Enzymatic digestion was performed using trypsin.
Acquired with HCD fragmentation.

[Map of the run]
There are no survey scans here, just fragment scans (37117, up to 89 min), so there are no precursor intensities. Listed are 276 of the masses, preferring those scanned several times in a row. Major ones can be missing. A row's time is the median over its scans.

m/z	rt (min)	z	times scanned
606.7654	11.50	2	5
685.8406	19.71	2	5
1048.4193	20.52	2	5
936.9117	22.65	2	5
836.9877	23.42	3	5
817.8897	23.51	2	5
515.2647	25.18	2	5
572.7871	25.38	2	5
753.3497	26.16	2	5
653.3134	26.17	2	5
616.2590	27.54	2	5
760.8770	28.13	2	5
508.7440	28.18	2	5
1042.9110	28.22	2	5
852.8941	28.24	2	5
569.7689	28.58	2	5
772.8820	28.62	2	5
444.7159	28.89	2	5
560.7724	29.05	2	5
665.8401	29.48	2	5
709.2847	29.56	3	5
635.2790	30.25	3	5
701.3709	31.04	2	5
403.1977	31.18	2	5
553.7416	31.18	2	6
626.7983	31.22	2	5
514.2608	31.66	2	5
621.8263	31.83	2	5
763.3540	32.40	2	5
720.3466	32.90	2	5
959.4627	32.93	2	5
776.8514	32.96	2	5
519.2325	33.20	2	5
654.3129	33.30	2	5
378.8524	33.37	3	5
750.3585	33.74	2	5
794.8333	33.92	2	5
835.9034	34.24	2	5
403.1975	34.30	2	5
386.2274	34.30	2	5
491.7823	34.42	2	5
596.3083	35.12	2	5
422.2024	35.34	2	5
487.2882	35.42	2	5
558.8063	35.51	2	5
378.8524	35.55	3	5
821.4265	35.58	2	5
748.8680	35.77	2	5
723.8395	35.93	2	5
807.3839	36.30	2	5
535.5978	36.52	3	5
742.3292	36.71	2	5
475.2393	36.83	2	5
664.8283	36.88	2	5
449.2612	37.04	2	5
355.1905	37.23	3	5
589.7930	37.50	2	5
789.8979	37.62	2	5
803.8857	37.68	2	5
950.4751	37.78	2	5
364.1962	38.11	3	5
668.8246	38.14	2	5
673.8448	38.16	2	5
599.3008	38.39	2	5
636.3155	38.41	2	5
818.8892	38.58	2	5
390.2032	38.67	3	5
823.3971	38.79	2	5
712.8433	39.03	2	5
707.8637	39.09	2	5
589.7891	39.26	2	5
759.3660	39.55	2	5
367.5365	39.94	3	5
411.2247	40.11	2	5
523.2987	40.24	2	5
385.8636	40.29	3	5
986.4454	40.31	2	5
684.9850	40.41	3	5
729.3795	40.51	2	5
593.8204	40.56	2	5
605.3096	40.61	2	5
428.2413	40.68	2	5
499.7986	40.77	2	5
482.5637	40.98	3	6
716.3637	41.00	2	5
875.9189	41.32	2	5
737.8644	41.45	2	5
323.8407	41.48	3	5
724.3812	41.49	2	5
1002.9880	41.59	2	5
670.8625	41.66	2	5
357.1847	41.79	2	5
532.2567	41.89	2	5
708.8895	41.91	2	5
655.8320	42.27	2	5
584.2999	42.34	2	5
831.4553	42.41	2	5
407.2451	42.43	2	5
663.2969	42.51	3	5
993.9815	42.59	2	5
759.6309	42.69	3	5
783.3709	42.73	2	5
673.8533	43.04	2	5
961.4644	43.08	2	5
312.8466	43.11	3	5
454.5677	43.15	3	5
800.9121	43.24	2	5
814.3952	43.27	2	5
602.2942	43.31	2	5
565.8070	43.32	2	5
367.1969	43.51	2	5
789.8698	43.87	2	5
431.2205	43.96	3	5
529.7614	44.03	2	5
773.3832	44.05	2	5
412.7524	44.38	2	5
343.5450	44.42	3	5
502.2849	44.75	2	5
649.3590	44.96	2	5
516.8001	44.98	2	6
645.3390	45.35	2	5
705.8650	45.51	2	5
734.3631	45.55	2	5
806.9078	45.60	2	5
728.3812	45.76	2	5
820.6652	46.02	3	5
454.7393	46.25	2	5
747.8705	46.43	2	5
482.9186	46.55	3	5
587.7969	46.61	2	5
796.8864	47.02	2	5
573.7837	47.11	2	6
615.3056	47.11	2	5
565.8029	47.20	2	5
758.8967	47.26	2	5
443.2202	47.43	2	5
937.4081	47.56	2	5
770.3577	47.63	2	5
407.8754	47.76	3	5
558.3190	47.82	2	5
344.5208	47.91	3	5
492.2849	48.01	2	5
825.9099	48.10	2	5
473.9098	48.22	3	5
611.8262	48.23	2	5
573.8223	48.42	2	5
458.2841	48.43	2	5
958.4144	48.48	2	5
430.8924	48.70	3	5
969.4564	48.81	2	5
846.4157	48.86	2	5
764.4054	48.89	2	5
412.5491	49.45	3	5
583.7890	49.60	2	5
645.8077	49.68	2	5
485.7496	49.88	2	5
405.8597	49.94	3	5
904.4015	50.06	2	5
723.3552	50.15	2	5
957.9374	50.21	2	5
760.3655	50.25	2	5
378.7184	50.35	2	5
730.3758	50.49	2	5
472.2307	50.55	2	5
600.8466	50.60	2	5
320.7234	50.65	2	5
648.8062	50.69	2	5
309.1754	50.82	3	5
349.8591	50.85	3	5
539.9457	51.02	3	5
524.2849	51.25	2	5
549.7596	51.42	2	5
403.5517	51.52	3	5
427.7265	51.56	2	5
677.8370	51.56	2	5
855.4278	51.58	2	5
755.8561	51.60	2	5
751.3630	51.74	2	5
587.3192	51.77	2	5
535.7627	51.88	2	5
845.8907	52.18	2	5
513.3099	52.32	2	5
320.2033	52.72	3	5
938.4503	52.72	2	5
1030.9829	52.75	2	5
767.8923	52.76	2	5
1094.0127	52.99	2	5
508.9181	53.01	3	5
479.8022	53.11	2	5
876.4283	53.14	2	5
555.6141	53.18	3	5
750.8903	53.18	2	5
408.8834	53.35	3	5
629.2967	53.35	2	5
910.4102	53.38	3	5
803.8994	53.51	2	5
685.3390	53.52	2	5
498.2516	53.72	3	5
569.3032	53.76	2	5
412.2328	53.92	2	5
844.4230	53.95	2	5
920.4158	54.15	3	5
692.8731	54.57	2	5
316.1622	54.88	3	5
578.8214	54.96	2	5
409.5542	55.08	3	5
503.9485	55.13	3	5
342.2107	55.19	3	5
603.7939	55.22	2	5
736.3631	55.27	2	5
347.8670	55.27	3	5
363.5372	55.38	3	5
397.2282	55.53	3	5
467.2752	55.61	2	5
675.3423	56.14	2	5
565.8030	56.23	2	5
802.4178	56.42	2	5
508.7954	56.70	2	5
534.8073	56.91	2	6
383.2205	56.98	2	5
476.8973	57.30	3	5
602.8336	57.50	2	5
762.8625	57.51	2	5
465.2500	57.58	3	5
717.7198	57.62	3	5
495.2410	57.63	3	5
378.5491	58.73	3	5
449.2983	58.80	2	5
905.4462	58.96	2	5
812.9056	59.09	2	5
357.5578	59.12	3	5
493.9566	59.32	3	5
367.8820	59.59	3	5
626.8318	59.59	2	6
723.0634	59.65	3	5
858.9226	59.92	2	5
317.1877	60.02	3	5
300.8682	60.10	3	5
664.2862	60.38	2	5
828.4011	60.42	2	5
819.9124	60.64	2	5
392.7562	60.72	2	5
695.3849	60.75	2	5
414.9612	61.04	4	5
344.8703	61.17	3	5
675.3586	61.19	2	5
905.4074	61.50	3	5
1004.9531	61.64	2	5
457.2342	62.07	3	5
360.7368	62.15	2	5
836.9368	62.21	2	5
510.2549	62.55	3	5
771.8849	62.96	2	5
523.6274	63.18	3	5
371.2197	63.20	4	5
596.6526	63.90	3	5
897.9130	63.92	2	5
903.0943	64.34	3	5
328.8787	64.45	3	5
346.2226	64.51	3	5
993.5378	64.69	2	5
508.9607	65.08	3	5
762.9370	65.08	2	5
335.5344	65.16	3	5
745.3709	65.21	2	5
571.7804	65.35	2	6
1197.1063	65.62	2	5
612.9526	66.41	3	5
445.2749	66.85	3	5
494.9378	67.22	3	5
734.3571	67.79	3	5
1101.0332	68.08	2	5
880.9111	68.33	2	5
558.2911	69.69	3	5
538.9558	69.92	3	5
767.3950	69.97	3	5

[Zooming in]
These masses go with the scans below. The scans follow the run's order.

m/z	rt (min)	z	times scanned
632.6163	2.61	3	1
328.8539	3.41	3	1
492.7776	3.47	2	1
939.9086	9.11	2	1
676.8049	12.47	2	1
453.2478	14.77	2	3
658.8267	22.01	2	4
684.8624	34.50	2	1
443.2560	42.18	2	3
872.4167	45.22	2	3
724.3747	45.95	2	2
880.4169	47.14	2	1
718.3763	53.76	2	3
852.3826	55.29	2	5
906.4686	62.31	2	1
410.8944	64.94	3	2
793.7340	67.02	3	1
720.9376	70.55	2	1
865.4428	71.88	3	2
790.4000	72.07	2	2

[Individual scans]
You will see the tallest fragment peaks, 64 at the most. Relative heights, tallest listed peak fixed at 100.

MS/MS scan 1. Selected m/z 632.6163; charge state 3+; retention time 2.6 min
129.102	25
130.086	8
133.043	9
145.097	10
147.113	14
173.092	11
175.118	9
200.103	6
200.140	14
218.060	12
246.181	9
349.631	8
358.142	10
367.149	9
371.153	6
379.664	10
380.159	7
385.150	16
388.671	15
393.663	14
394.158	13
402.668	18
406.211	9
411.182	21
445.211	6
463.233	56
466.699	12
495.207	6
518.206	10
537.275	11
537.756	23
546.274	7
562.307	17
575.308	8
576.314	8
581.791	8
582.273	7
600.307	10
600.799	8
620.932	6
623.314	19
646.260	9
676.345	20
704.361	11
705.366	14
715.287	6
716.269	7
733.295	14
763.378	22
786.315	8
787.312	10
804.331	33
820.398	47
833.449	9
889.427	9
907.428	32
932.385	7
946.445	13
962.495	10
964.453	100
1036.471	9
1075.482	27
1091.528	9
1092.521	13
Identified fragments:
129.102,y1-H2O
130.086,y1-NH3
133.043,a1
147.113,y1
200.103,internal-AQ
218.060,b2
246.181,y2
358.142,b7-H2O^2
367.149,b7^2
393.663,b8-H2O^2
394.158,b8-NH3^2
402.668,b8^2
406.211,y3
445.211,y9-H2O^2
463.233,y4
466.699,b9^2
495.207,b10^2
518.206,b5
537.756,y11-H2O^2
562.307,y5
582.273,y12^2
646.260,b6
676.345,y6
715.287,b7-H2O
716.269,b7-NH3
733.295,b7
763.378,y7
786.315,b8-H2O
787.312,b8-NH3
804.331,b8
820.398,y8
889.427,y9-H2O
907.428,y9
932.385,b9
946.445,y10-H2O
964.453,y10
1075.482,y11-NH3
1092.521,y11
Hits:
1) C(+57.02)GGKDQSAQGSGSNVGC(+57.02)VK [very strong, 99%]

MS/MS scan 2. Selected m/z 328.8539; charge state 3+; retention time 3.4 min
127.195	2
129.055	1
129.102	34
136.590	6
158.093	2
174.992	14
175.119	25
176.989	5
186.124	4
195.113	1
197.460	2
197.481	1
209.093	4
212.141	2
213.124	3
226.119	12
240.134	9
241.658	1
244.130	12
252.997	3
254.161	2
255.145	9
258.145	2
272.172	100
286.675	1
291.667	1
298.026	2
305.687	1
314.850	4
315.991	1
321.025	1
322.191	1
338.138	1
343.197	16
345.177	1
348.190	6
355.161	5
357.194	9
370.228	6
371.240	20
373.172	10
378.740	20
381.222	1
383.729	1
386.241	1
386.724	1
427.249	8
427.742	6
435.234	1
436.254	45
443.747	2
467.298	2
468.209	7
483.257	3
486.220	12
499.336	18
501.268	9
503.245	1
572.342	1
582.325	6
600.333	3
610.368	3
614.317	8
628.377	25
Identified fragments:
136.590,y2^2
158.093,y1-NH3
175.119,y1
186.124,y3^2
240.134,internal-KE-H2O
241.658,y4-NH3^2
244.130,internal-DK
254.161,y2-H2O
255.145,y2-NH3
258.145,internal-KE
272.172,y2
305.687,y5-H2O^2
348.190,b6-H2O^2
355.161,internal-DKE-H2O
357.194,b6^2
370.228,y6-NH3^2
371.240,y3
373.172,internal-DKE
378.740,y6^2
386.241,internal-KEK
427.249,y7-H2O^2
427.742,y7-NH3^2
436.254,y7^2
468.209,b4-H2O
486.220,b4
499.336,y4
501.268,internal-DKEK
610.368,y5-H2O
614.317,b5
628.377,y5
Hits:
1) (+42.01)-ADKEKVPR [very strong, 99%]

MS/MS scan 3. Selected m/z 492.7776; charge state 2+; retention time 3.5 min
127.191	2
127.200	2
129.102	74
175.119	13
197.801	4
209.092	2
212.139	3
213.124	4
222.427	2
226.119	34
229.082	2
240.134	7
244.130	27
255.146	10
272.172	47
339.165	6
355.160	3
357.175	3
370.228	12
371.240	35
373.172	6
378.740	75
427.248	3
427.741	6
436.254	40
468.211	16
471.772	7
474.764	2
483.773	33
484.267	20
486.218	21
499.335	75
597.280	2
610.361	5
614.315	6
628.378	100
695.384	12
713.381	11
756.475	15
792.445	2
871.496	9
The same neutral mass as scan 2, in a different charge state and at about the same time. The peaks in common include scan 2's b5, y1, y2, y3, y4, y5, y6^2 and y7^2.
Identified fragments:
175.119,y1
229.082,b2
244.130,internal-DK
255.146,y2-NH3
272.172,y2
339.165,b3-H2O
355.160,internal-DKE-H2O
357.175,b3
370.228,y6-NH3^2
371.240,y3
373.172,internal-DKE
378.740,y6^2
427.248,y7-H2O^2
427.741,y7-NH3^2
436.254,y7^2
468.211,b4-H2O
483.773,prec-H2O^2
484.267,prec-NH3^2
486.218,b4
499.335,y4
610.361,y5-H2O
614.315,b5
628.378,y5
713.381,b6
756.475,y6
871.496,y7
Hits:
1) (+42.01)-ADKEKVPR [very strong, 99%]

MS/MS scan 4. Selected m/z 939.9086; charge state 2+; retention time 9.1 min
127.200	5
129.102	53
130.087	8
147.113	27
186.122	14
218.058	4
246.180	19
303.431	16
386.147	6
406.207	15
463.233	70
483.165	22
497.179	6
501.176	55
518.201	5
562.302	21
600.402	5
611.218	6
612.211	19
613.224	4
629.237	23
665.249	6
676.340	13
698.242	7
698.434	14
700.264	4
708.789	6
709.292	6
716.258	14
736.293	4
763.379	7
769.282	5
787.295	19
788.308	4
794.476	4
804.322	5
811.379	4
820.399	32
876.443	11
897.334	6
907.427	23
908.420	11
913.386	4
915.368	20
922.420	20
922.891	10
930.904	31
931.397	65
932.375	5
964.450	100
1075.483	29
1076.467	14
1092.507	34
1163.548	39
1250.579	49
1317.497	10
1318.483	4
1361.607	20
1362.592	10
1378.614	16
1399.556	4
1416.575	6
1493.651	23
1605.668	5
Relative to scan 1, this peptide measures about 17.02 Da lighter. The peaks in common include that scan's y4, y5, y6, y7, y8, y9, y10 and y11. Moved by the same mass: scan 1's b5 to 501.176, b6 to 629.237, b7 to 716.258, b8 to 787.295, b9 to 915.368.
Identified fragments:
129.102,y1-H2O
130.087,y1-NH3
147.113,y1
186.122,internal-GK
218.058,internal-GC(+57.02)
246.180,y2
386.147,b4
406.207,y3
463.233,y4
483.165,b5-H2O
501.176,b5
562.302,y5
611.218,b6-H2O
612.211,b6-NH3
629.237,b6
676.340,y6
698.242,b7-H2O
708.789,b15^2
709.292,b15^2 iso1
716.258,b7
763.379,y7
769.282,b8-H2O
787.295,b8
811.379,y16^2
820.399,y8
897.334,b9-H2O
907.427,y9
915.368,b9
930.904,prec-H2O^2
931.397,prec-NH3^2
964.450,y10
1075.483,y11-NH3
1092.507,y11
1163.548,y12
1250.579,y13
1317.497,b14
1361.607,y14-NH3
1378.614,y14
1399.556,b15-NH3
1416.575,b15
1493.651,y15
Hits:
1) C(+39.99)GGKDQSAQGSGSNVGC(+57.02)VK [moderate, 70%]

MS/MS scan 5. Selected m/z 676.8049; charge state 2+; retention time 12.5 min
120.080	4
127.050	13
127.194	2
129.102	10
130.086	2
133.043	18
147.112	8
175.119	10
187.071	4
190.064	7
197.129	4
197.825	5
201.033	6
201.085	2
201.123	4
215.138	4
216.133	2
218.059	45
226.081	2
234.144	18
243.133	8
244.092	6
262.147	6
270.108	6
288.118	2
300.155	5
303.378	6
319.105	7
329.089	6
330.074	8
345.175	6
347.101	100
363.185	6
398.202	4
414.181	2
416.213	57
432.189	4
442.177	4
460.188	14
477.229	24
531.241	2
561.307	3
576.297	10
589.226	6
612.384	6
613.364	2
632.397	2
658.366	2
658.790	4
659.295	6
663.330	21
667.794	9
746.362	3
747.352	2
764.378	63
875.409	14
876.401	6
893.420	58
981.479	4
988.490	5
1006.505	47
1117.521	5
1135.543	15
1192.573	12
Identified fragments:
129.102,y1-H2O
130.086,y1-NH3
133.043,a1
147.112,y1
187.071,internal-GE
190.064,a2
215.138,internal-EL-CO
216.133,y2-H2O
218.059,b2
226.081,internal-NE-H2O
234.144,y2
243.133,internal-EL
244.092,internal-NE
300.155,internal-GEL
319.105,a3
329.089,b3-H2O
345.175,y3-H2O
347.101,b3
363.185,y3
432.189,a4
442.177,b4-H2O
460.188,b4
477.229,y4
576.297,y5
589.226,b5
663.330,y6
667.794,prec-H2O^2
746.362,y7-H2O
747.352,y7-NH3
764.378,y7
875.409,y8-H2O
876.401,y8-NH3
893.420,y8
988.490,y9-H2O
1006.505,y9
1135.543,y10
1192.573,y11
Hits:
1) C(+57.02)GELETSVNESK [very strong, 99%]

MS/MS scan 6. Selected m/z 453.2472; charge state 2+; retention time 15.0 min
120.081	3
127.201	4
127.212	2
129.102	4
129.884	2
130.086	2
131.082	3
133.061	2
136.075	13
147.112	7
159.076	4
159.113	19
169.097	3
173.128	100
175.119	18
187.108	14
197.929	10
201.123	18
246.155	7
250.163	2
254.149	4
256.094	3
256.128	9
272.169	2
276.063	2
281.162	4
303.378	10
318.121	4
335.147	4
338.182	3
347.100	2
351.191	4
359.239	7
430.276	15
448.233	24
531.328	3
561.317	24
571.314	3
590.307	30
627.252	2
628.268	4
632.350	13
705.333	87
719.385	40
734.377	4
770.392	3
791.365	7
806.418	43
Identified fragments:
159.113,a2
169.097,b2-H2O
175.119,y1
187.108,b2
256.128,b3-H2O
281.162,y4^2
318.121,y2-NH3
335.147,y2
351.191,y6-H2O^2
448.233,y3
561.317,y4
632.350,y5
719.385,y6
806.418,y7
Hits:
1) VSSALIC(+57.02)R [very strong, 99%]

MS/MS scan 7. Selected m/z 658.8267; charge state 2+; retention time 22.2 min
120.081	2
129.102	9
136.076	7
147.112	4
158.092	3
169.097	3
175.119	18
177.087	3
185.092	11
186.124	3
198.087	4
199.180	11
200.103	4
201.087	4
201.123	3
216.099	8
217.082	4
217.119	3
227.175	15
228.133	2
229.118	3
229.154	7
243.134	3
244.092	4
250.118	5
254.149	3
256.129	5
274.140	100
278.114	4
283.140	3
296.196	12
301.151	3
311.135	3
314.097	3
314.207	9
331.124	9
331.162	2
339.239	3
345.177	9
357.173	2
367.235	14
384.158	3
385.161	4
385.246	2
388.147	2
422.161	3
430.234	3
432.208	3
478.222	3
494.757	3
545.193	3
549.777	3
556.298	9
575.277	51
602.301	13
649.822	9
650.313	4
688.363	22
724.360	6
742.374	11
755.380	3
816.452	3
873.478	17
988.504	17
Identified fragments:
158.092,y1-NH3
175.119,y1
201.087,b2
301.151,a3
311.135,b3-H2O
331.124,internal-SQD
339.239,internal-KLP
388.147,internal-SQDG
478.222,y4
494.757,y9^2
549.777,y10-H2O^2
575.277,y5
602.301,y11^2
649.822,prec-H2O^2
650.313,prec-NH3^2
688.363,y6
724.360,b7-H2O
742.374,b7
816.452,y7
873.478,y8
988.504,y9
Hits:
1) (+42.01)-ASQDGKLPTSDR [very strong, 99%]

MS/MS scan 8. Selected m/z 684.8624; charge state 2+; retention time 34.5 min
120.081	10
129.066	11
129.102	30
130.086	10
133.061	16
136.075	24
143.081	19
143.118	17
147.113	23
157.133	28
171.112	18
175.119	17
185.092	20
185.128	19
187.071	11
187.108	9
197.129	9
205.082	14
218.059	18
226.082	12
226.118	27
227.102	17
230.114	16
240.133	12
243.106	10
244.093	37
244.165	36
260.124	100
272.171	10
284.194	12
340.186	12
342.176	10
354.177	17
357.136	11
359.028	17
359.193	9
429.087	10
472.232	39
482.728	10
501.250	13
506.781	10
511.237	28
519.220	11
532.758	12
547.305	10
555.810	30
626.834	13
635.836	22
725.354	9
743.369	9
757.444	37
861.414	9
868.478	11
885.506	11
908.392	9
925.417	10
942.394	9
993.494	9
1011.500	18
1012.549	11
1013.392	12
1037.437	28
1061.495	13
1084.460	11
Identified fragments:
129.102,y1-H2O
130.086,y1-NH3
147.113,y1
187.071,b2
230.114,a3
555.810,y10^2
757.444,y7
868.478,y8-NH3
885.506,y8
Hits:
1) ADAPQQPTEVALK as its M+1 isotope [strong, 85%]

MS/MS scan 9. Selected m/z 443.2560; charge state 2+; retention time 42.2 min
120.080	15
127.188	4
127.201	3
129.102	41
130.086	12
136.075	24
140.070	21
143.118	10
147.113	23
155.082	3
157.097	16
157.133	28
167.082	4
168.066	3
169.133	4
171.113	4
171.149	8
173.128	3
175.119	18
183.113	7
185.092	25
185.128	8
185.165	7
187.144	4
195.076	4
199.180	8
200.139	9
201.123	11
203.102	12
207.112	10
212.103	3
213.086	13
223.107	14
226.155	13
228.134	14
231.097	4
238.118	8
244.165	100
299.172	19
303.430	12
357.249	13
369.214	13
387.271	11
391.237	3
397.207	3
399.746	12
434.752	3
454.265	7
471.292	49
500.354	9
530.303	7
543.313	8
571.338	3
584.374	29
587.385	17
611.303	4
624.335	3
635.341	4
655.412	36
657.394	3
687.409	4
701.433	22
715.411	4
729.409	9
Identified fragments: no ion series assigned
Hits: unidentified

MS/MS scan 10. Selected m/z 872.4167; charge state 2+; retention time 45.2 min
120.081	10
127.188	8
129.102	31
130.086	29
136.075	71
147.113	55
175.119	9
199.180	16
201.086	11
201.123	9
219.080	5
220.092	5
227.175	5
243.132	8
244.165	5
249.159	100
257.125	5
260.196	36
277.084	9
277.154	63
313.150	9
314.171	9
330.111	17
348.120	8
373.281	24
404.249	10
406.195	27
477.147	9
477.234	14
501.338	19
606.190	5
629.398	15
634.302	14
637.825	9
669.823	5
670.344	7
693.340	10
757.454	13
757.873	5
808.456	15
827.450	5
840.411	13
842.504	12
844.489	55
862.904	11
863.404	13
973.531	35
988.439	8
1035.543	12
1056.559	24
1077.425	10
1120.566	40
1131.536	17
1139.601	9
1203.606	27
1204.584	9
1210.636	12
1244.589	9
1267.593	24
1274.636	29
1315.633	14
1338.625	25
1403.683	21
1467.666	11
Identified fragments:
129.102,y1-H2O
130.086,y1-NH3
136.075,imm. Y
147.113,y1
199.180,internal-LI-CO
201.086,internal-EA
219.080,internal-AM(+15.99)
227.175,internal-LI
243.132,internal-LE
249.159,a2
257.125,internal-QQ
260.196,y2
277.084,internal-M(+15.99)E
277.154,b2
314.171,internal-LEA
330.111,internal-EAM(+15.99)-H2O
348.120,internal-EAM(+15.99)
373.281,y3
406.195,b3
477.234,b4
501.338,y4
629.398,y5
634.302,y10^2
637.825,y11-CH4SO^2
669.823,y11^2
757.454,y6
827.450,y7-NH3
844.489,y7
863.404,prec-H2O^2
973.531,y8
1056.559,y9-CH4SO
1120.566,y9
1203.606,y10-CH4SO
1267.593,y10
1274.636,y11-CH4SO
1338.625,y11
1403.683,y12-CH4SO
1467.666,y12
Hits:
1) YLEAM(+15.99)M(+15.99)ESQQQLIK [very strong, 99%]

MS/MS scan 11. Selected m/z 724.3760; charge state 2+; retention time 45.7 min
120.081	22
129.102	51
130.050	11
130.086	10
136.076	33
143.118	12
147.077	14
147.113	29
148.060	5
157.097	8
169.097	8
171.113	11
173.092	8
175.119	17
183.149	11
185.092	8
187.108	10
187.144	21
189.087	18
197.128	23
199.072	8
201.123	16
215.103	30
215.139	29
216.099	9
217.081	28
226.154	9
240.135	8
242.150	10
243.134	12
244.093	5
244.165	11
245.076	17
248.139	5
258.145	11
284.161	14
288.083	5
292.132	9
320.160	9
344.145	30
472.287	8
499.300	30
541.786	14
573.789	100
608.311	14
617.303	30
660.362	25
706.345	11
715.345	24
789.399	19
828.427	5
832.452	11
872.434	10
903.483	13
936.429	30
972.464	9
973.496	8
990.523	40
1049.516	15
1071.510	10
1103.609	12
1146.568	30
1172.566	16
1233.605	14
Identified fragments:
129.102,y1-H2O
130.086,y1-NH3
147.113,y1
187.144,a2
197.128,b2-H2O
215.139,b2
258.145,y2-H2O
284.161,b3-H2O
541.786,y10-CH4SO^2
573.789,y10^2
617.303,y11^2
789.399,y7
872.434,y8-CH4SO
936.429,y8
1049.516,y9
1146.568,y10
1233.605,y11
Hits:
1) ITSPLM(+15.99)EPTSVEK [strong, 90%]

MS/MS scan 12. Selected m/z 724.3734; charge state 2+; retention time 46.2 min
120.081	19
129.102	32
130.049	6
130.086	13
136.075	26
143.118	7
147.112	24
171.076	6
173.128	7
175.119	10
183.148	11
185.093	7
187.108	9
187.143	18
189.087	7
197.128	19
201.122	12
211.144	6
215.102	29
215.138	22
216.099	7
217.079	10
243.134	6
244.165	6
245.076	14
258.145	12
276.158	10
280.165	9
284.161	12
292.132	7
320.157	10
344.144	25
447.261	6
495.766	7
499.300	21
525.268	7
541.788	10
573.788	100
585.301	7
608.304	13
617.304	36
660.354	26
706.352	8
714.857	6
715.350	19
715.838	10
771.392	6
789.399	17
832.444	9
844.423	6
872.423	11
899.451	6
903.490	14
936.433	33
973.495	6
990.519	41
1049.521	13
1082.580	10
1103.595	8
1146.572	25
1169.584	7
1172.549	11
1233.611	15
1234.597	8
Same precursor as scan 11 and at about the same time. Recurring here: scan 11's y1, y7, y8, y9, y10, y10^2, y11 and y11^2.
Identified fragments:
129.102,y1-H2O
130.086,y1-NH3
147.112,y1
171.076,internal-TS-H2O
183.148,internal-PL-CO
185.093,internal-SP
187.108,internal-SV
187.143,a2
189.087,internal-TS
197.128,b2-H2O
211.144,internal-PL
215.138,b2
258.145,y2-H2O
276.158,y2
284.161,b3-H2O
525.268,y9^2
541.788,y10-CH4SO^2
573.788,y10^2
608.304,y11-H2O^2
617.304,y11^2
660.354,y6
771.392,y7-H2O
789.399,y7
936.433,y8
1049.521,y9
1146.572,y10
1233.611,y11
Hits:
1) ITSPLM(+15.99)EPTSVEK [very strong, 99%]

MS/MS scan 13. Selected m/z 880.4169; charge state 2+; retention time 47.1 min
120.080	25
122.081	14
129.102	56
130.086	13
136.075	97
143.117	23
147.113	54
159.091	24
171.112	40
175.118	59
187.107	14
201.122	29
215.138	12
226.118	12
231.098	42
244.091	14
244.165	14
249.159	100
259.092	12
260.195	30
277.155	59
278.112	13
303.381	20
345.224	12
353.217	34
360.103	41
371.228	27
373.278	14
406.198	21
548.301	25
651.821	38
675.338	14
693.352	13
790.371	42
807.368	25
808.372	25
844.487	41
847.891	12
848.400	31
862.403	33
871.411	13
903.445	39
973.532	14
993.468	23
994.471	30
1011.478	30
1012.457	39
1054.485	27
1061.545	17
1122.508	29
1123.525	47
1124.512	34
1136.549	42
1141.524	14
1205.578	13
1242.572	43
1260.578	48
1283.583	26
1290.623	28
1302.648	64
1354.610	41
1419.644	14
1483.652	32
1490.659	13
Against scan 10, the neutral mass is about 16.00 Da heavier. The peaks in common include scan 10's b2, b3, y1, y2, y3, y7 and y8. Moved by the same mass: scan 10's y9 to 1136.549, y10 to 1283.583, y11 to 1354.610, y12 to 1483.652.
Identified fragments:
129.102,y1-H2O
130.086,y1-NH3
136.075,imm. Y
147.113,y1
249.159,a2
260.195,y2
277.155,b2
373.278,y3
406.198,b3
790.371,y13-NH3^2
844.487,y7
871.411,prec-H2O^2
973.532,y8
1136.549,y9
1283.583,y10
1290.623,y11-CH4SO
1354.610,y11
1483.652,y12
Hits:
1) YLEAM(+15.99)M(+31.99)ESQQQLIK [strong, 90%]

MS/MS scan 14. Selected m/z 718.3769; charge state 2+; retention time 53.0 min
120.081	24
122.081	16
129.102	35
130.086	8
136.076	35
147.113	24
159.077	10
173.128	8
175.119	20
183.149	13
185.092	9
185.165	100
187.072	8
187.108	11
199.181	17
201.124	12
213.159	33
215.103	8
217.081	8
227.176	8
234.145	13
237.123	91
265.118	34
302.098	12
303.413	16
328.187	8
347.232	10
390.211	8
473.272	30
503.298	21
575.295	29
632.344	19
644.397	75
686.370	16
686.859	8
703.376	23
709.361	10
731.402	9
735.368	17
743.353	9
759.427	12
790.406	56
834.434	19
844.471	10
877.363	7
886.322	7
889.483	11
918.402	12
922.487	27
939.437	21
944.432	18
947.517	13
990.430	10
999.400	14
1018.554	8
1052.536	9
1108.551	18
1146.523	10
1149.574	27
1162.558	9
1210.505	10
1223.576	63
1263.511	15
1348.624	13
Identified fragments:
129.102,y1-H2O
130.086,y1-NH3
136.076,imm. Y
147.113,y1
185.165,a2
213.159,b2
234.145,y2
302.098,internal-DGE
328.187,b3
347.232,y3
644.397,y6
709.361,prec-H2O^2
759.427,y7
922.487,y8
1108.551,y10
1223.576,y11
Hits:
1) IVDGEYDPSLLSK [strong, 90%]

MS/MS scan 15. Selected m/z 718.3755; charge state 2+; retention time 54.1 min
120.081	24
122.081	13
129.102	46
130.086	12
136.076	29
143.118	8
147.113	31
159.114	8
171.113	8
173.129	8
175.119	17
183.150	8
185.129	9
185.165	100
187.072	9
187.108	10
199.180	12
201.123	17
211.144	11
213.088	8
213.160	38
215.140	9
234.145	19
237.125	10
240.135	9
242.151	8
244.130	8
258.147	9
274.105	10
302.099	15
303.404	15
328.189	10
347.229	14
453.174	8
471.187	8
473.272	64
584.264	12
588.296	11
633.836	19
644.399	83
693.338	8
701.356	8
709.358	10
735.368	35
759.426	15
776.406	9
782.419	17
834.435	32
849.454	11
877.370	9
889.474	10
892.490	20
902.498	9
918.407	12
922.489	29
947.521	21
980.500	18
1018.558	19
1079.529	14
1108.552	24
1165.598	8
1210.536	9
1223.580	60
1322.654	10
Same precursor as scan 14. Shared peaks include that scan's y1, y2, y3, y6, y7, y8, y10 and y11.
Identified fragments:
129.102,y1-H2O
130.086,y1-NH3
136.076,imm. Y
147.113,y1
173.129,internal-SL-CO
185.165,a2
187.072,internal-GE
201.123,internal-SL
213.088,internal-DP
213.160,b2
234.145,y2
302.099,internal-DGE
328.189,b3
347.229,y3
644.399,y6
759.426,y7
922.489,y8
1108.552,y10
1223.580,y11
1322.654,y12
Hits:
1) IVDGEYDPSLLSK [strong, 90%]

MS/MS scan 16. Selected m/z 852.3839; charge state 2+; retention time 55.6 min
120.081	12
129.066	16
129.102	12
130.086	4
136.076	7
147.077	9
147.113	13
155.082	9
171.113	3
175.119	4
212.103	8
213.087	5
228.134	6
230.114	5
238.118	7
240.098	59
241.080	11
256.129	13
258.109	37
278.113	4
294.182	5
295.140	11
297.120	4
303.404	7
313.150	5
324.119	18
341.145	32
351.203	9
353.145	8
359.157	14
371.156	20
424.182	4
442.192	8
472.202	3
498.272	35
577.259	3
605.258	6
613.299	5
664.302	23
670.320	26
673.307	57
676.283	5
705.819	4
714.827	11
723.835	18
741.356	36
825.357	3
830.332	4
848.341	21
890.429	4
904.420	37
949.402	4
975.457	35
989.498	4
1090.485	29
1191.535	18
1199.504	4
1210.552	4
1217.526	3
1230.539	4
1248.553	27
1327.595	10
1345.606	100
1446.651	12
Identified fragments:
120.081,imm. F
129.066,internal-AG
129.102,y1-H2O
130.086,y1-NH3
136.076,imm. Y
147.113,y1
155.082,internal-PG
230.114,a2
238.118,internal-TPG-H2O
240.098,b2-H2O
241.080,b2-NH3
256.129,internal-TPG
258.109,b2
294.182,y2
341.145,b3-H2O
351.203,y3
359.157,b3
371.156,internal-PGTD
442.192,internal-PGTDA
498.272,y4
605.258,internal-PGTDAY
613.299,y5
664.302,y13-H2O^2
670.320,y6
673.307,y13^2
714.827,y14-H2O^2
723.835,y14^2
741.356,y7
904.420,y8
975.457,y9
1090.485,y10
1191.535,y11
1230.539,y12-H2O
1248.553,y12
1327.595,y13-H2O
1345.606,y13
1446.651,y14
Hits:
1) EQTPGTDAYAGDFGFK [very strong, 99%]

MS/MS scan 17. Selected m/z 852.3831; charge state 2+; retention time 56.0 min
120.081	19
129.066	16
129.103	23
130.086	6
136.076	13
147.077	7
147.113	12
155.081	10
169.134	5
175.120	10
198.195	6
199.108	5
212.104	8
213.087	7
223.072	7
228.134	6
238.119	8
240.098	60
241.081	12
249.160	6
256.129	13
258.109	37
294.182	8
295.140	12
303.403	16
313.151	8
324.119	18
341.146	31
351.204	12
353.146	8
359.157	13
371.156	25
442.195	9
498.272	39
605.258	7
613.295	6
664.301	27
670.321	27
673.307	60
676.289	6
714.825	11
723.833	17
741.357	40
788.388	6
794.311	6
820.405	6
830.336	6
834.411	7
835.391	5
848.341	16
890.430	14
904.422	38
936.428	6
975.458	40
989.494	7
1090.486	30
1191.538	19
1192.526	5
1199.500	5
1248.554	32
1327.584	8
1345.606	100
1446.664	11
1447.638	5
Same precursor as scan 16 and at about the same time. The peaks in common include scan 16's y9, y10, y11, y12, y13, y13^2, y14 and y14^2.
Identified fragments:
120.081,imm. F
129.066,internal-AG
129.103,y1-H2O
130.086,y1-NH3
136.076,imm. Y
147.113,y1
155.081,internal-PG
199.108,internal-TP
238.119,internal-TPG-H2O
240.098,b2-H2O
241.081,b2-NH3
256.129,internal-TPG
258.109,b2
294.182,y2
341.146,b3-H2O
351.204,y3
359.157,b3
371.156,internal-PGTD
442.195,internal-PGTDA
498.272,y4
605.258,internal-PGTDAY
613.295,y5
664.301,y13-H2O^2
670.321,y6
673.307,y13^2
714.825,y14-H2O^2
723.833,y14^2
741.357,y7
904.422,y8
975.458,y9
1090.486,y10
1191.538,y11
1248.554,y12
1345.606,y13
1446.664,y14
Hits:
1) EQTPGTDAYAGDFGFK [very strong, 99%]

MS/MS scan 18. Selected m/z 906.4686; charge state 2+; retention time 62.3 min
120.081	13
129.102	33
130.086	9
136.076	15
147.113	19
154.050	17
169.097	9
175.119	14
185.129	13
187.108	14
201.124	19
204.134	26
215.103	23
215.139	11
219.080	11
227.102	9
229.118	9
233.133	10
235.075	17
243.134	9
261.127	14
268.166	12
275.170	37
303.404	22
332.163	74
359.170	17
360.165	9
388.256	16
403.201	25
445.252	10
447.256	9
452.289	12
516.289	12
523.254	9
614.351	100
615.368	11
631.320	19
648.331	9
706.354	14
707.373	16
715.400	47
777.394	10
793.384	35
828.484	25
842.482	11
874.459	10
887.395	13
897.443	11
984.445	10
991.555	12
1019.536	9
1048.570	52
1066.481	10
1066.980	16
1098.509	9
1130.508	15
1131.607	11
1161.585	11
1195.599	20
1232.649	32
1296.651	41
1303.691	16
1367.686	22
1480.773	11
Identified fragments:
129.102,y1-H2O
130.086,y1-NH3
136.076,imm. Y
147.113,y1
185.129,b2
187.108,y2-NH3
204.134,y2
215.139,internal-IT
219.080,internal-AM(+15.99)
227.102,internal-PE
233.133,internal-M(+15.99)L-CO
243.134,internal-EI
261.127,internal-M(+15.99)L
268.166,b3-CH4SO
275.170,y3
332.163,b3
388.256,y4
403.201,internal-AM(+15.99)LA
445.252,b4
452.289,b5-CH4SO
516.289,b5
614.351,y6
715.400,y7
828.484,y8
984.445,b9
991.555,y9
1048.570,y10
1131.607,y11-CH4SO
1195.599,y11
1232.649,y12-CH4SO
1296.651,y12
1303.691,y13-CH4SO
1367.686,y13
1480.773,y14
Hits:
1) IAM(+15.99)LATM(+15.99)GYITPEIAGK [very strong, 99%]

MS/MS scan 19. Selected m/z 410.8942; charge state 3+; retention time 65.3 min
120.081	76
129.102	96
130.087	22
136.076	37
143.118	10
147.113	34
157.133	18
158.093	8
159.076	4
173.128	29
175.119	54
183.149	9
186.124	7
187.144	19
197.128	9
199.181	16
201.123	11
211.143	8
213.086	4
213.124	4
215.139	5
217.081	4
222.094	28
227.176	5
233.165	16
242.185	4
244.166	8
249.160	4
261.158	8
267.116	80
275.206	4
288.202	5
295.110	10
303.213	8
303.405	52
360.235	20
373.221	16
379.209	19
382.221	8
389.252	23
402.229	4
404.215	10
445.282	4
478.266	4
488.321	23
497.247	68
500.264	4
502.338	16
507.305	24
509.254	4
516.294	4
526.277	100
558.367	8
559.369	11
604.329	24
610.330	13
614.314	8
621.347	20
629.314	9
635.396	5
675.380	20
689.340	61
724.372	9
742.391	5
Identified fragments:
120.081,imm. F
158.093,y1-NH3
175.119,y1
303.213,y2
360.235,y3
382.221,b4
497.247,b5
507.305,y4
610.330,b6
621.347,y5
724.372,b7
Hits:
1) RAPGDLNFGKR [very strong, 99%]

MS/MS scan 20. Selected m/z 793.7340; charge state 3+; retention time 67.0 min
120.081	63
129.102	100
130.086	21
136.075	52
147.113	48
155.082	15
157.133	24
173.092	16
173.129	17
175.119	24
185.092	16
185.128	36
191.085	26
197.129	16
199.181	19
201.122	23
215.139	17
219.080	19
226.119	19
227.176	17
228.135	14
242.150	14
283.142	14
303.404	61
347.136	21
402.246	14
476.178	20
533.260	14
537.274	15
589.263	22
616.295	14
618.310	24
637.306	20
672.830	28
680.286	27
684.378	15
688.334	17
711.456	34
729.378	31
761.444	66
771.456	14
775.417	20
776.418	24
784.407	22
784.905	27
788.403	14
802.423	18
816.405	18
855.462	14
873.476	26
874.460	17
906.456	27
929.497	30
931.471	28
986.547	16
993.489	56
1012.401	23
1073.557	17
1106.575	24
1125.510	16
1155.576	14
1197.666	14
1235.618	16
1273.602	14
Identified fragments:
129.102,y1-H2O
130.086,y1-NH3
147.113,y1
155.082,b2-CH4SO
191.085,a2
219.080,b2
283.142,b3-CH4SO
347.136,b3
476.178,b4
533.260,y4
537.274,b9^2
589.263,b5
637.306,b11^2
688.334,b6
729.378,b13^2
816.405,b7
993.489,y8
1106.575,y9
1273.602,b11
Hits:
1) M(+15.99)AQEIVQKEEALALLM(+31.99)EQEK [strong, 90%]

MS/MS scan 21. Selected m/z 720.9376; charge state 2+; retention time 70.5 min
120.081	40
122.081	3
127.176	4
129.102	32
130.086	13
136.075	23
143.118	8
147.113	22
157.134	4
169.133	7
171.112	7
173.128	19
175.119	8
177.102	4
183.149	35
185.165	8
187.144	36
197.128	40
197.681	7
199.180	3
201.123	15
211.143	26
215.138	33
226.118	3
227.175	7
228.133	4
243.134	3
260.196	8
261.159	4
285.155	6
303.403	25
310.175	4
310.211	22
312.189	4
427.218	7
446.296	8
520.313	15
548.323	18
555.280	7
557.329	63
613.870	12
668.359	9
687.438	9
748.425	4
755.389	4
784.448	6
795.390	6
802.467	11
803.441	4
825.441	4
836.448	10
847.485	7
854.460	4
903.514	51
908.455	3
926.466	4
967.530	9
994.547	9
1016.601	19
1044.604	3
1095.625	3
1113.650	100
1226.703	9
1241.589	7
Identified fragments:
129.102,y1-H2O
130.086,y1-NH3
147.113,y1
173.128,internal-IS-CO
183.149,internal-LP-CO
187.144,a2
197.128,b2-H2O
201.123,internal-IS
211.143,internal-LP
215.138,b2
260.196,y2
310.211,b3-H2O
312.189,internal-TLP
427.218,internal-PLTD
446.296,y4
548.323,y10-H2O^2
555.280,internal-PLTDQ
557.329,y10^2
613.870,y11^2
668.359,internal-PLTDQI
687.438,y6
784.448,y7-H2O
802.467,y7
903.514,y8
1016.601,y9
1113.650,y10
Hits:
1) LTLPLTDQISVIK [very strong, 99%]

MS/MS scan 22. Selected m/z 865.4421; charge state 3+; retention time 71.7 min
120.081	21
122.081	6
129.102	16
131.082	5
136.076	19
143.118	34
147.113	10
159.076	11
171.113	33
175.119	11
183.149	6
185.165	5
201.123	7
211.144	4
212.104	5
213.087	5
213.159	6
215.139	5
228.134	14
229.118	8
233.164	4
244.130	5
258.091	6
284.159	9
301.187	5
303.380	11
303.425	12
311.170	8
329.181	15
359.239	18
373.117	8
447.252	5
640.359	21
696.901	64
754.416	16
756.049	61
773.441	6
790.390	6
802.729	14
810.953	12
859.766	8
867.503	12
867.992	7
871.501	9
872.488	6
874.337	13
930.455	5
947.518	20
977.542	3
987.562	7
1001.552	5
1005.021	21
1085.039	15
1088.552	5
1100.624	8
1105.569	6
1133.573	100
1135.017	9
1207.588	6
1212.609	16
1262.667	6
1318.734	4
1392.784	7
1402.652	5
Identified fragments:
131.082,internal-GT-CO
143.118,a2
159.076,internal-GT
171.113,b2
175.119,y1
183.149,internal-IP-CO
201.123,internal-LD-CO
211.144,internal-IP
212.104,internal-PN
228.134,b3
229.118,internal-LD
258.091,internal-PC(+57.02)
301.187,a4
311.170,b4-H2O
329.181,b4
359.239,y3
373.117,internal-PC(+57.02)D
640.359,y11^2
696.901,y12^2
754.416,y13^2
810.953,y14^2
859.766,prec-NH3^3
867.503,y15^2
947.518,y16^2
1005.021,y17^2
1085.039,y18^2
1133.573,y19^2
1212.609,y21^2
1262.667,y11-NH3
1392.784,y12
Hits:
1) AVGTPC(+57.02)DC(+57.02)LLDIPNLRVPEDLAR [very strong, 99%]

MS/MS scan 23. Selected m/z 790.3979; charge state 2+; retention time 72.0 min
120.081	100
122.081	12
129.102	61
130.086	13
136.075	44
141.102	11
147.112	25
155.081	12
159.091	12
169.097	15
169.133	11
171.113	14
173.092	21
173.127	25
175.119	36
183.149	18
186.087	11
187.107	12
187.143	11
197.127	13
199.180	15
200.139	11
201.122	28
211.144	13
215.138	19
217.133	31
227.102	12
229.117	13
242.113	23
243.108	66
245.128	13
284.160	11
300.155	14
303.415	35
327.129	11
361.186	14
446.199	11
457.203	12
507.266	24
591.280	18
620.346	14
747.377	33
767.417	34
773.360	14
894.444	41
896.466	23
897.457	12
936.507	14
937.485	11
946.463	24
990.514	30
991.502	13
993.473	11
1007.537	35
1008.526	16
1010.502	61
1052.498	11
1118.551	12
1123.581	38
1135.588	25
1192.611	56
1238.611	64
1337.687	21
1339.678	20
Identified fragments:
120.081,imm. F
175.119,y1
243.108,b3
457.203,b5
507.266,y4
620.346,y5
767.417,y6
896.466,y7
993.473,y8-NH3
1010.502,y8
1123.581,y9
1238.611,y10
1337.687,y11
Hits:
1) GGQVDINEFINAFR [very strong, 99%]

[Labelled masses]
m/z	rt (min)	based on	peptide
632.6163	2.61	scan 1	C(+57.02)GGKDQSAQGSGSNVGC(+57.02)VK
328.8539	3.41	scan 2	(+42.01)-ADKEKVPR
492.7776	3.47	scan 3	(+42.01)-ADKEKVPR
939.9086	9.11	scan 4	C(+39.99)GGKDQSAQGSGSNVGC(+57.02)VK (uncertain)
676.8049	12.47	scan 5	C(+57.02)GELETSVNESK
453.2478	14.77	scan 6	VSSALIC(+57.02)R
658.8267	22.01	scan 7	(+42.01)-ASQDGKLPTSDR
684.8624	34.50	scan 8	ADAPQQPTEVALK as its M+1 isotope
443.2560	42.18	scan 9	no label
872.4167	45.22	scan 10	YLEAM(+15.99)M(+15.99)ESQQQLIK
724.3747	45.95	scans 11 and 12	ITSPLM(+15.99)EPTSVEK
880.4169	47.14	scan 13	YLEAM(+15.99)M(+31.99)ESQQQLIK
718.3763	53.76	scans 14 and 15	IVDGEYDPSLLSK
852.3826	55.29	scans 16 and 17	EQTPGTDAYAGDFGFK
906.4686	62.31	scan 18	IAM(+15.99)LATM(+15.99)GYITPEIAGK
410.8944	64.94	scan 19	RAPGDLNFGKR
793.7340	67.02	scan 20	M(+15.99)AQEIVQKEEALALLM(+31.99)EQEK
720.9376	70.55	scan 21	LTLPLTDQISVIK
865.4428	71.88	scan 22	AVGTPC(+57.02)DC(+57.02)LLDIPNLRVPEDLAR
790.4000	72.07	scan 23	GGQVDINEFINAFR